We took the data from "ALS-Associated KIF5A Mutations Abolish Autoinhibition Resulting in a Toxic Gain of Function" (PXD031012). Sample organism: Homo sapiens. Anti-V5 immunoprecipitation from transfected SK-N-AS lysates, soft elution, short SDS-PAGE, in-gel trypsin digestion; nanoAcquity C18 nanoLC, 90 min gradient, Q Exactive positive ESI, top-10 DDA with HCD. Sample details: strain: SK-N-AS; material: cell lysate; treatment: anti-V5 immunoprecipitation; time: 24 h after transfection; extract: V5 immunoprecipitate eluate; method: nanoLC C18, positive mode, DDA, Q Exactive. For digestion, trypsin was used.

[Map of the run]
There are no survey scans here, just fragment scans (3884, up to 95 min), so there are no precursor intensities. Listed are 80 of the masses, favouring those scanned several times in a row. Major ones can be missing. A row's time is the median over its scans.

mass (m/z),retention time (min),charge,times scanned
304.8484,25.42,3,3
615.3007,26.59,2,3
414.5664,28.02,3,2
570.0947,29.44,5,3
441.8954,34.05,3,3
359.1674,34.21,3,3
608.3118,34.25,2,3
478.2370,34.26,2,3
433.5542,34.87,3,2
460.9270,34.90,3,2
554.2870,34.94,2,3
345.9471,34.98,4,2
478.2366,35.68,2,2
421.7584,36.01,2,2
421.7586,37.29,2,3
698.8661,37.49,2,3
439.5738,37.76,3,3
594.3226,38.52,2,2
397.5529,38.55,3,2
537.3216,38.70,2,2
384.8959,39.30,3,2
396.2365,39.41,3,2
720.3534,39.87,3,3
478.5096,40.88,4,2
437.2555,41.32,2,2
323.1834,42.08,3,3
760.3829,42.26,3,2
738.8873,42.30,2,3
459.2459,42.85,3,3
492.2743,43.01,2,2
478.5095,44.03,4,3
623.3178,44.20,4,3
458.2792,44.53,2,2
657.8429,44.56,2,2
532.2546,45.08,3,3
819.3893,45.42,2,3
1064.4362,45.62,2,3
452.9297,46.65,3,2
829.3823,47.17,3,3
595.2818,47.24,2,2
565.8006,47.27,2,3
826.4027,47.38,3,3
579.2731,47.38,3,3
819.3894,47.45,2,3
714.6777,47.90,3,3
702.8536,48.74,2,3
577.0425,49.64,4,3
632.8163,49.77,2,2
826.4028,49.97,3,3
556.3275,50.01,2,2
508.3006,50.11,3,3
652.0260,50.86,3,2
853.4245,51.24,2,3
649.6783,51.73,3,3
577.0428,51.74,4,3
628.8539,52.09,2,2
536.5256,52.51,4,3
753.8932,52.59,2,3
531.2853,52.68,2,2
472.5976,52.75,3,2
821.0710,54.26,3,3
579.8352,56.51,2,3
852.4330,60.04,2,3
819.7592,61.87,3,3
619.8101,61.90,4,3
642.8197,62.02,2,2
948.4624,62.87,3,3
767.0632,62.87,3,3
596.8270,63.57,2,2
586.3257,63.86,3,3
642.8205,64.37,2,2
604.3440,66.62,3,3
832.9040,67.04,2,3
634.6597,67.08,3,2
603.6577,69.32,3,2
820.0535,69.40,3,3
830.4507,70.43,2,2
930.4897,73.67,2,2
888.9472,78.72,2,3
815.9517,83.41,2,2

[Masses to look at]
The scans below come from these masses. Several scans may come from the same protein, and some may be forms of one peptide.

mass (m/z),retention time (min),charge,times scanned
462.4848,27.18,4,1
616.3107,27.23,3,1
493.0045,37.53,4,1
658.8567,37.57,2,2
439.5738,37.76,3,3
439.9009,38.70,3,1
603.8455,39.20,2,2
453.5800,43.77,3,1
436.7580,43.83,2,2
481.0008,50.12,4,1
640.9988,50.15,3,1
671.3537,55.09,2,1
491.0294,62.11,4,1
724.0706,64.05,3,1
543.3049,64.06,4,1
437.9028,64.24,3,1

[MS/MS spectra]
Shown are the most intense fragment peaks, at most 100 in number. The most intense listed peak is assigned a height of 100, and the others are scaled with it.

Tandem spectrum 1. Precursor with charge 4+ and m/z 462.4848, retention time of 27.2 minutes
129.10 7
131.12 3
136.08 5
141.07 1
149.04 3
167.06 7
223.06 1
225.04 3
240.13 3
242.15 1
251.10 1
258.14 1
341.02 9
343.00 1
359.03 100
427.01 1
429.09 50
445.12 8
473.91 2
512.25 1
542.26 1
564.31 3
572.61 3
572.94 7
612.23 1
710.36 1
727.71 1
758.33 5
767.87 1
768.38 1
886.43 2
Peptide matches:
1) LQADYEKLKSEEHEK [0.90]
Peak annotations:
- y1-H2O, 129.10
- imm. Y, 136.08
- b2, 242.15
- y2-H2O, 258.14
- y11(3+), 473.91
- y12(3+), 512.25
- y4, 542.26
- y9(2+), 564.31
- y11(2+), 710.36
- y6, 758.33
- y12(2+), 767.87
- y7, 886.43

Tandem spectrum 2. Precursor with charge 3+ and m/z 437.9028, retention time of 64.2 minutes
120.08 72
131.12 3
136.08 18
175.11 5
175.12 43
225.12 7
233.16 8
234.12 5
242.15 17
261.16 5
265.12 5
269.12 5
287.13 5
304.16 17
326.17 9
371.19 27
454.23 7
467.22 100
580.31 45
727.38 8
Peptide matches:
1) LQELTFLYER [0.99]
Peak annotations:
- imm. F, 120.08
- imm. Y, 136.08
- y1, 175.12
- b2-NH3, 225.12
- int FL-CO, 233.16
- y3(2+), 234.12
- b2, 242.15
- int FL, 261.16
- y2-NH3, 287.13
- y2, 304.16
- b3, 371.19
- y3, 467.22
- y4, 580.31
- y5, 727.38

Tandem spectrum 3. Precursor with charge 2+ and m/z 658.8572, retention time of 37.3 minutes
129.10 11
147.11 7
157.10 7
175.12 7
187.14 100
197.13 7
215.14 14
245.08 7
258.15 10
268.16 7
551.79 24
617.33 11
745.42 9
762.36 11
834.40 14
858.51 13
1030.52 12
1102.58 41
Peptide matches:
1) TIDELKDLNQK [0.99]
Peak annotations:
- y1-H2O, 129.10
- y1, 147.11
- a2, 187.14
- b2-H2O, 197.13
- b2, 215.14
- int DE, 245.08
- y2-NH3, 258.15
- y9(2+), 551.79
- y5, 617.33
- y6, 745.42
- y7, 858.51
- y9, 1102.58

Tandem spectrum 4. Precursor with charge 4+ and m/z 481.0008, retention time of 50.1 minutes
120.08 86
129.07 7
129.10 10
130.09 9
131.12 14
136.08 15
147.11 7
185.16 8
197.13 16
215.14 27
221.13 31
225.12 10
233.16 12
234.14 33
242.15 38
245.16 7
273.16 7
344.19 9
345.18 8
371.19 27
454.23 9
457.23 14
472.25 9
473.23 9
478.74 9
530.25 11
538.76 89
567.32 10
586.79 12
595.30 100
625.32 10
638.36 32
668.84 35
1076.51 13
Relative to scan 2, the neutral mass is about 609.29 Da heavier. Shared peaks include that scan's b2 and b3. Moved by the same mass, divided by the ion's charge: scan 2's y3 to 1076.51 (y8 here), y3(2+) to 538.76 (y8(2+) here).
Peptide matches:
1) LQELTFLYERHEQSK [0.99]
Peak annotations:
- imm. F, 120.08
- y1-H2O, 129.10
- y1-NH3, 130.09
- imm. Y, 136.08
- y1, 147.11
- int LT-H2O, 197.13
- int LT, 215.14
- b2-NH3, 225.12
- y2, 234.14
- b2, 242.15
- y3-H2O, 344.19
- y3-NH3, 345.18
- b3, 371.19
- y7(2+), 457.23
- y4-H2O, 473.23
- y8-NH3(2+), 530.25
- y8(2+), 538.76
- b5-H2O, 567.32
- y9-NH3(2+), 586.79
- y9(2+), 595.30
- y10(2+), 668.84
- y8, 1076.51

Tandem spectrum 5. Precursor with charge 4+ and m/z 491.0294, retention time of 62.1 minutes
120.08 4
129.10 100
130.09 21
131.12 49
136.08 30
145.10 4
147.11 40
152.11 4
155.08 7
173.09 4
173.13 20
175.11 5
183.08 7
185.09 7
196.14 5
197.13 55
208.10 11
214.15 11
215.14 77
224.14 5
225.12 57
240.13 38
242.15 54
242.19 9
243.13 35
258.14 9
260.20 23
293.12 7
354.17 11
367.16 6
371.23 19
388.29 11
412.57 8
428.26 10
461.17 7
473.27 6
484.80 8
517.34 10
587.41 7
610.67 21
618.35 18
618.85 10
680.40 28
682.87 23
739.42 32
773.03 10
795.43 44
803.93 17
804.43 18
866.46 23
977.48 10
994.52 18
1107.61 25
Peptide matches:
1) LQLELEKLQADYEKLK [0.99]
Peak annotations:
- y1-H2O, 129.10
- y1-NH3, 130.09
- imm. Y, 136.08
- y1, 147.11
- a2, 214.15
- int LE-CO, 215.14
- b2-H2O, 224.14
- b2-NH3, 225.12
- int EK-H2O, 240.13
- b2, 242.15
- y2-H2O, 242.19
- int LE, 243.13
- int EK, 258.14
- y2, 260.20
- int YE, 293.12
- int LEK, 371.23
- y3, 388.29
- y10(3+), 412.57
- y4, 517.34
- y10(2+), 618.35
- y5, 680.40
- y11(2+), 682.87
- y12(2+), 739.42
- y6, 795.43
- y7, 866.46
- y8-NH3, 977.48
- y8, 994.52
- y9, 1107.61

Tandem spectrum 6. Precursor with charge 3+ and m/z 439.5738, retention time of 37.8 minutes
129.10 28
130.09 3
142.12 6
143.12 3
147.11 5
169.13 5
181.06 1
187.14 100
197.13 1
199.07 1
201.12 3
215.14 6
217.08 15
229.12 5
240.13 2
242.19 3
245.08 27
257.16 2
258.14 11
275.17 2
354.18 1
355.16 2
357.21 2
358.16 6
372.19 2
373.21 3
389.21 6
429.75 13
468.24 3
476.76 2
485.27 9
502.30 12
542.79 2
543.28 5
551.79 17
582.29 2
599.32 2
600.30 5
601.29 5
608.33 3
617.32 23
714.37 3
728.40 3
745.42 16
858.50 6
The same neutral mass as scan 3, at another charge and at about the same time. Recurring here: scan 3's b2, y1, y5, y6, y7 and y9(2+).
Peptide matches:
1) TIDELKDLNQK [0.99]
Peak annotations:
- y1-H2O, 129.10
- y1-NH3, 130.09
- y1, 147.11
- a2, 187.14
- b2-H2O, 197.13
- int ID-CO, 201.12
- b2, 215.14
- int DE-CO, 217.08
- int ID, 229.12
- int LK, 242.19
- int DE, 245.08
- y2-H2O, 257.16
- y2-NH3, 258.14
- y2, 275.17
- int LKD, 357.21
- int IDE, 358.16
- y3-NH3, 372.19
- y6(2+), 373.21
- y3, 389.21
- y7(2+), 429.75
- y4-NH3, 485.27
- y4, 502.30
- y9-H2O(2+), 542.79
- y9-NH3(2+), 543.28
- y9(2+), 551.79
- y5-NH3, 600.30
- y10(2+), 608.33
- y5, 617.32
- y6-NH3, 728.40
- y6, 745.42
- y7, 858.50

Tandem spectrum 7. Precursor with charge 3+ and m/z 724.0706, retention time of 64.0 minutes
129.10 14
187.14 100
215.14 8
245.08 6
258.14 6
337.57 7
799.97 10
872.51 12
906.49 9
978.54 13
Relative to scan 6, this peptide measures about 853.49 Da heavier. Recurring here: scan 6's b2. Shifted by that mass, divided by the ion's charge: scan 6's y6(2+) to 799.97 (y13(2+) here), y9(2+) to 978.54 (y16(2+) here).
Peptide matches:
1) TIDELKDLNQKLQLELEK [0.60]
Peak annotations:
- y1-H2O, 129.10
- a2, 187.14
- b2, 215.14
- int DE, 245.08
- y2-H2O, 258.14
- y13(2+), 799.97
- y7, 872.51
- y16(2+), 978.54

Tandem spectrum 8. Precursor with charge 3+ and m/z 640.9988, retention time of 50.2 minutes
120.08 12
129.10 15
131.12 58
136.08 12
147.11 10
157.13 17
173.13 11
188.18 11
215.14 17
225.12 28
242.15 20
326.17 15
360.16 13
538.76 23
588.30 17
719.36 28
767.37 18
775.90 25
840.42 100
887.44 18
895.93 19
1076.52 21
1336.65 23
Same neutral mass as scan 4, in a different charge state and at about the same time. The peaks in common include that scan's b2, y1, y8 and y8(2+).
Peptide matches:
1) LQELTFLYERHEQSK [0.90]
Peak annotations:
- imm. F, 120.08
- y1-H2O, 129.10
- imm. Y, 136.08
- y1, 147.11
- int LT, 215.14
- b2-NH3, 225.12
- b2, 242.15
- y8(2+), 538.76
- y11(2+), 719.36
- y12(2+), 775.90
- y13(2+), 840.42
- y8, 1076.52

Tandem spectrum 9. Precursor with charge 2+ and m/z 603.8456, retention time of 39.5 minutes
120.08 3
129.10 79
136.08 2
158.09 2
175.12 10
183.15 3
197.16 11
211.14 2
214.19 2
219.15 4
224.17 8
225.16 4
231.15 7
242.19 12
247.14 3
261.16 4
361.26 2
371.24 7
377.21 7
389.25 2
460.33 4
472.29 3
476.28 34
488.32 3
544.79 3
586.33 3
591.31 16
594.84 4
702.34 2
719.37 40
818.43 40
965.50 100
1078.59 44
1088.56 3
Peptide matches:
1) KLFVQDVTTR [0.99]
Peak annotations:
- imm. F, 120.08
- y1-NH3, 158.09
- y1, 175.12
- a2, 214.19
- int FV-CO, 219.15
- b2-H2O, 224.17
- b2-NH3, 225.16
- b2, 242.19
- int FV, 247.14
- int LF, 261.16
- a3, 361.26
- b3-H2O, 371.24
- y3, 377.21
- b3, 389.25
- a4, 460.33
- y4, 476.28
- b4, 488.32
- y5, 591.31
- prec-H2O(2+), 594.84
- y6-NH3, 702.34
- y6, 719.37
- y7, 818.43
- y8, 965.50
- y9, 1078.59

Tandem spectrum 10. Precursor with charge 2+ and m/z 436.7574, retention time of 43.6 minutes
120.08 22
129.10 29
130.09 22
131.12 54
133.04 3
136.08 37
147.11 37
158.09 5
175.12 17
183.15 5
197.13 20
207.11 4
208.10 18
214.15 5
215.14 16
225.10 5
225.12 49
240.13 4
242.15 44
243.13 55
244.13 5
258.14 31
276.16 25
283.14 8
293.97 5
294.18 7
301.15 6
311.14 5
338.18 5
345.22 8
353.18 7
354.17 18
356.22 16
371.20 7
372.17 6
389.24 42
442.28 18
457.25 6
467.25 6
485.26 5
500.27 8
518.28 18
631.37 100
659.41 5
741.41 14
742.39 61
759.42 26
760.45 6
Peptide matches:
1) LQLELEK [0.99]
Peak annotations:
- y1-H2O, 129.10
- y1-NH3, 130.09
- y1, 147.11
- a2, 214.15
- int LE-CO, 215.14
- b2-NH3, 225.12
- b2, 242.15
- int LE, 243.13
- y2-H2O, 258.14
- y2, 276.16
- int LEL, 356.22
- y3, 389.24
- b4-NH3, 467.25
- int LELE, 485.26
- y4-H2O, 500.27
- y4, 518.28
- y5, 631.37
- y6-H2O, 741.41
- y6-NH3, 742.39
- y6, 759.42

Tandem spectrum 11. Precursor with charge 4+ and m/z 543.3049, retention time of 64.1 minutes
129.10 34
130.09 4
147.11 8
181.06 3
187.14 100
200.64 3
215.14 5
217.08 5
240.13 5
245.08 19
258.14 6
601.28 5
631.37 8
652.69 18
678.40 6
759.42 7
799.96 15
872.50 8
Relative to scan 6, the neutral mass is about 853.49 Da heavier. Recurring here: scan 6's b2 and y1. Shifted by that mass, divided by the ion's charge: that scan's y6(2+) to 799.96 (y13(2+) here).
Peptide matches:
1) TIDELKDLNQKLQLELEK [0.90]
Peak annotations:
- y1-H2O, 129.10
- y1-NH3, 130.09
- y1, 147.11
- a2, 187.14
- b2, 215.14
- int DE-CO, 217.08
- int DE, 245.08
- y2-H2O, 258.14
- y5, 631.37
- y16(3+), 652.69
- y11(2+), 678.40
- y6, 759.42
- y13(2+), 799.96
- y7, 872.50

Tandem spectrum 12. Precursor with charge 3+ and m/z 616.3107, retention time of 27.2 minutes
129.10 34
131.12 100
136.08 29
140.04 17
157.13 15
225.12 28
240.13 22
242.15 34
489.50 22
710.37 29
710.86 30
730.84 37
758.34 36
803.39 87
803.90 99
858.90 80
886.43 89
The same neutral mass as scan 1, in a different charge state and at about the same time. Recurring here: scan 1's b2, y6, y7 and y11(2+).
Peptide matches:
1) LQADYEKLKSEEHEK [0.90]
Peak annotations:
- y1-H2O, 129.10
- imm. Y, 136.08
- b2-NH3, 225.12
- b2, 242.15
- y11(2+), 710.37
- y6, 758.34
- y13(2+), 803.39
- y13(2+) 13C, 803.90
- y14-NH3(2+), 858.90
- y7, 886.43

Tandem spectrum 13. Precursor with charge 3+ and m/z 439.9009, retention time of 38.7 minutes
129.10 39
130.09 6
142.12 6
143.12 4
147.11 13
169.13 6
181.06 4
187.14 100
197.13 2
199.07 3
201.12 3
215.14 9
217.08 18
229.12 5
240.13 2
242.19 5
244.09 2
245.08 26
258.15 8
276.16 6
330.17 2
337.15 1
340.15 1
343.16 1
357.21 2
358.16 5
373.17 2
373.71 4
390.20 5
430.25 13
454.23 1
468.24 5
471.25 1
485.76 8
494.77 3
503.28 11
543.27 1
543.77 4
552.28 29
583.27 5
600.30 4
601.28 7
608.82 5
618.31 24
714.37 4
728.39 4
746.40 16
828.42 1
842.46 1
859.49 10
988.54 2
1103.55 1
Against scan 3, the neutral mass is about 0.98 Da heavier. Recurring here: scan 3's b2 and y1. Shifted by that mass, divided by the ion's charge: that scan's y5 to 618.31, y6 to 746.40, y7 to 859.49, y9 to 1103.55, y9(2+) to 552.28.
Peptide matches:
1) TIDELKDLNQ(deam)K [0.98]
Peak annotations:
- y1-H2O, 129.10
- y1-NH3, 130.09
- y1, 147.11
- a2, 187.14
- b2-H2O, 197.13
- int ID-CO, 201.12
- b2, 215.14
- int DE-CO, 217.08
- int ID, 229.12
- int LK, 242.19
- int NQ(deam), 244.09
- int DE, 245.08
- y2-H2O, 258.15
- y2, 276.16
- b3, 330.17
- int IDE-H2O, 340.15
- int DLN, 343.16
- int LKD, 357.21
- int IDE, 358.16
- y3-NH3, 373.17
- y6(2+), 373.71
- y3, 390.20
- y7(2+), 430.25
- y8-H2O(2+), 485.76
- y8(2+), 494.77
- y4, 503.28
- y9-H2O(2+), 543.27
- y9-NH3(2+), 543.77
- y9(2+), 552.28
- y5-H2O, 600.30
- y5-NH3, 601.28
- y10(2+), 608.82
- y5, 618.31
- y6-H2O, 728.39
- y6, 746.40
- y7-NH3, 842.46
- y7, 859.49
- y8, 988.54
- y9, 1103.55

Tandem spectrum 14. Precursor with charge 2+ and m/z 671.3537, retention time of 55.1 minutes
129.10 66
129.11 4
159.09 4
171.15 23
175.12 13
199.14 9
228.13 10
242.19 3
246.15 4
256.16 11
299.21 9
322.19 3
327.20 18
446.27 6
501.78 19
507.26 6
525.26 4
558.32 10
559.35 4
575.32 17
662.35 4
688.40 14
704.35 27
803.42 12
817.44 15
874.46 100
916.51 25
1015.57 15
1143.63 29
Peptide matches:
1) (pyro)-QDLKGLEETVAR [0.99]
Peak annotations:
- y1, 175.12
- int LK, 242.19
- y2, 246.15
- int LKG, 299.21
- y4, 446.27
- y9(2+), 501.78
- b5-H2O, 507.26
- b5, 525.26
- y10(2+), 558.32
- y5, 575.32
- prec-H2O(2+), 662.35
- y6, 704.35
- y7, 817.44
- y8, 874.46

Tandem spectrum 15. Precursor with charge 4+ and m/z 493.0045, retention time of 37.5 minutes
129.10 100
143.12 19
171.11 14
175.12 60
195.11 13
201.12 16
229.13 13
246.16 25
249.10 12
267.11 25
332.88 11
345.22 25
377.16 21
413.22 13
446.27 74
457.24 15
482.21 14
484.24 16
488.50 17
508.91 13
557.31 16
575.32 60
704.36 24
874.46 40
Against scan 14, this peptide measures about 627.30 Da heavier. Recurring here: that scan's y1, y2, y4, y5, y6 and y8.
Peptide matches:
1) HEQSKQ(deam)DLKGLEETVAR [0.70]
2) HEQ(deam)SKQDLKGLEETVAR [0.20]
Peak annotations under the best match:
- int GL-CO, 143.12
- int GL, 171.11
- y1, 175.12
- int TV, 201.12
- y2-NH3, 229.13
- y2, 246.16
- b2-H2O, 249.10
- b2, 267.11
- y3, 345.22
- b3-H2O, 377.16
- y4, 446.27
- b4, 482.21
- prec-H2O(4+), 488.50
- y5-H2O, 557.31
- y5, 575.32
- y6, 704.36
- y8, 874.46

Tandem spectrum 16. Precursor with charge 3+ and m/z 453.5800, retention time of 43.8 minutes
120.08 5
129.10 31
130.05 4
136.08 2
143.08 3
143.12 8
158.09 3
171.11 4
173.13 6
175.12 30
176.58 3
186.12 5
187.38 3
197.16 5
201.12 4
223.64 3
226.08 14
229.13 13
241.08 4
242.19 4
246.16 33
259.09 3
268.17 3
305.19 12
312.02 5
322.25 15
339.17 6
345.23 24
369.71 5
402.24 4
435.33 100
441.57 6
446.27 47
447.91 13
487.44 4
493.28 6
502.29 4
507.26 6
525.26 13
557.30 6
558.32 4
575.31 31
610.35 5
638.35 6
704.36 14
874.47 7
Compared with scan 14, the neutral mass is about 17.03 Da heavier. The peaks in common include scan 14's y1, y2, y4, y5, y6, y8 and y10(2+).
Peptide matches:
1) QDLKGLEETVAR [0.99]
Peak annotations:
- int GL-CO, 143.12
- y1-NH3, 158.09
- int GL, 171.11
- int TV-CO, 173.13
- y1, 175.12
- int KG, 186.12
- int TV, 201.12
- y4(2+), 223.64
- b2-H2O, 226.08
- y2-NH3, 229.13
- int LK, 242.19
- y2, 246.16
- b3-H2O, 339.17
- y3, 345.23
- y4, 446.27
- prec-NH3(3+), 447.91
- b5-NH3, 525.26
- y10(2+), 558.32
- y5, 575.31
- b6-NH3, 638.35
- y6, 704.36
- y8, 874.47

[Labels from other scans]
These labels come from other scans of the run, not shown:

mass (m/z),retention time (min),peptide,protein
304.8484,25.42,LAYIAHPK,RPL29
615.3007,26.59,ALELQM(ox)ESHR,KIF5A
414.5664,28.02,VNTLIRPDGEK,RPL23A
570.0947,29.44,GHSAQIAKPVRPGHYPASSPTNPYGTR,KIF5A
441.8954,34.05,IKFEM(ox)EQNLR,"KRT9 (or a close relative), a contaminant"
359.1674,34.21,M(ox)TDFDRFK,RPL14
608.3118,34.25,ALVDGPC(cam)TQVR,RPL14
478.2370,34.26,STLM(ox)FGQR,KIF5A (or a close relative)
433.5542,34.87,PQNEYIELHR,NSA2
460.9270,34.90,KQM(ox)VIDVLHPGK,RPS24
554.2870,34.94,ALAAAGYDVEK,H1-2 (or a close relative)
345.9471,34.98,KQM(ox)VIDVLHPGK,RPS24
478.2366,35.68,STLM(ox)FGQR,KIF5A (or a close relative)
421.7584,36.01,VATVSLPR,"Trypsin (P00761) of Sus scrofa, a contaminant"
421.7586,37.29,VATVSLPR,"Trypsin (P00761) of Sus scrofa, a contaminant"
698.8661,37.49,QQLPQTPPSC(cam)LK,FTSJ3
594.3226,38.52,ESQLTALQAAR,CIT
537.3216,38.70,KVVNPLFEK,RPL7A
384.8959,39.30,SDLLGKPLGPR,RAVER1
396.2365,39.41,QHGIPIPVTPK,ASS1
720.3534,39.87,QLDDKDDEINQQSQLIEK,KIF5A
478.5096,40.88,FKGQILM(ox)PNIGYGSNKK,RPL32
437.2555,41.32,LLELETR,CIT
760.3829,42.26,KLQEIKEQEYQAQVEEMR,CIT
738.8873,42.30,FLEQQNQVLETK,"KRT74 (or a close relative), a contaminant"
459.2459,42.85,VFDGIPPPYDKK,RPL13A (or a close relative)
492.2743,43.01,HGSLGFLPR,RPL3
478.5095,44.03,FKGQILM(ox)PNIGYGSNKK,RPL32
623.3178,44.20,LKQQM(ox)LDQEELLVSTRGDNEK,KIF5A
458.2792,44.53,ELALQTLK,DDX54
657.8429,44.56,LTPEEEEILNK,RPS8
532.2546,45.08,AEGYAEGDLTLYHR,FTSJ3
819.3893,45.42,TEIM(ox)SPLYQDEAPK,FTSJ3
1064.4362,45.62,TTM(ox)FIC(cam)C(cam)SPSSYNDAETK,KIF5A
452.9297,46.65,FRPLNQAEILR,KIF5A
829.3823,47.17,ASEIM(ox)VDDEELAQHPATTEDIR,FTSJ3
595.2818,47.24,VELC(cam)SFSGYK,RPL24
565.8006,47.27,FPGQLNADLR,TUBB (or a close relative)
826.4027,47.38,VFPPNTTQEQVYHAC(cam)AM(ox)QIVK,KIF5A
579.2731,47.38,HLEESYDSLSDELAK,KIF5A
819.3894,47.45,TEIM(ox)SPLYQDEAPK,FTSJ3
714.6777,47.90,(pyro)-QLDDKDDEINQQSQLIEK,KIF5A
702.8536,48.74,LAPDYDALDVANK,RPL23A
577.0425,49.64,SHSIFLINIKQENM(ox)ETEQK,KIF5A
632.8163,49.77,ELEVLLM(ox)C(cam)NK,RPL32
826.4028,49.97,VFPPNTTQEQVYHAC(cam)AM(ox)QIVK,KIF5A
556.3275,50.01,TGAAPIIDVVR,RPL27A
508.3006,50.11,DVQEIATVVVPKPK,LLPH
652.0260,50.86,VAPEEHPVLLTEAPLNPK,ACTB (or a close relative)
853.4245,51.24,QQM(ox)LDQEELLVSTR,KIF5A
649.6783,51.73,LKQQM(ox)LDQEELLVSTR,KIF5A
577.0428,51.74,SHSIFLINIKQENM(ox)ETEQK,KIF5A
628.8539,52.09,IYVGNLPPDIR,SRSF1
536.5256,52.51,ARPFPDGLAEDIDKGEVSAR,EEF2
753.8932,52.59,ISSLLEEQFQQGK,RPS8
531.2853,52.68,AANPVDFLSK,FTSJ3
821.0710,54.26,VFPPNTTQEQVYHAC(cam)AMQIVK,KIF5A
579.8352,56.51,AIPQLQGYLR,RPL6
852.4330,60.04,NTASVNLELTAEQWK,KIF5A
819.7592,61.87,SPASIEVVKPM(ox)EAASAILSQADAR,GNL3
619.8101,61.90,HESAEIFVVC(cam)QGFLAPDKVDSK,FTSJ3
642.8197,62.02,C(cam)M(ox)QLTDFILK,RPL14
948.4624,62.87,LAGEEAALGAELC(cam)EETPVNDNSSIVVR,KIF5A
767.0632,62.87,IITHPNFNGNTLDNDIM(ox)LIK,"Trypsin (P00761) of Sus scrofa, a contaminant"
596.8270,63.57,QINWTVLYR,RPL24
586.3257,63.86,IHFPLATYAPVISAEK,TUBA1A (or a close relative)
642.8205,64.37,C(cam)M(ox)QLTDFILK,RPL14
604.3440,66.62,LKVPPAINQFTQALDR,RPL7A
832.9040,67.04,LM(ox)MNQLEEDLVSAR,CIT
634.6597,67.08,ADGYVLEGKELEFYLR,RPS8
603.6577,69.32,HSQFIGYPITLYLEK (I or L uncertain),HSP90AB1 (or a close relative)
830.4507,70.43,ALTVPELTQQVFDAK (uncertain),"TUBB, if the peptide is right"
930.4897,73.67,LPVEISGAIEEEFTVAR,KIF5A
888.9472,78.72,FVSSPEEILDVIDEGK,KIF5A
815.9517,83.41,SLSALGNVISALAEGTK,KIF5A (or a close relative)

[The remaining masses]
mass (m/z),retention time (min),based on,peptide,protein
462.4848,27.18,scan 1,LQADYEKLKSEEHEK,KIF5A
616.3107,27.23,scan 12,LQADYEKLKSEEHEK,KIF5A
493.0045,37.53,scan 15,HEQSKQ(deam)DLKGLEETVAR (uncertain),KIF5A
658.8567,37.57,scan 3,TIDELKDLNQK,KIF5A
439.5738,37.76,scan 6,TIDELKDLNQK,KIF5A
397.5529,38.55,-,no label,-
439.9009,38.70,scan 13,TIDELKDLNQ(deam)K,KIF5A
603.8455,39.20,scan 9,KLFVQDVTTR,KIF5A
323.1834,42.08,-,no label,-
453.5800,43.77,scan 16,QDLKGLEETVAR,KIF5A
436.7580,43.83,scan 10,LQLELEK,KIF5A
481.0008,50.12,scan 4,LQELTFLYERHEQSK,KIF5A
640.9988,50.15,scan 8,LQELTFLYERHEQSK,KIF5A
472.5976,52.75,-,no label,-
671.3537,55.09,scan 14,(pyro)-QDLKGLEETVAR,KIF5A
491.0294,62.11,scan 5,LQLELEKLQADYEKLK,KIF5A
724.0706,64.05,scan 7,TIDELKDLNQKLQLELEK (uncertain),"KIF5A, if the peptide is right"
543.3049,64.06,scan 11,TIDELKDLNQKLQLELEK,KIF5A
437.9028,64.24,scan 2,LQELTFLYER,KIF5A
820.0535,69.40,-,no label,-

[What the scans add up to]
- Scans 1, 2, 3, 4, 5, 6, 8, 9, 10, 11, 12, 13, 14, 15 and 16: 10 peptides of Kinesin heavy chain isoform 5A (KIF5A, Q12840). These scans cover residues 727-759, 763-789 and 799-808 of its 1032 residues. Scan 7 may belong here too.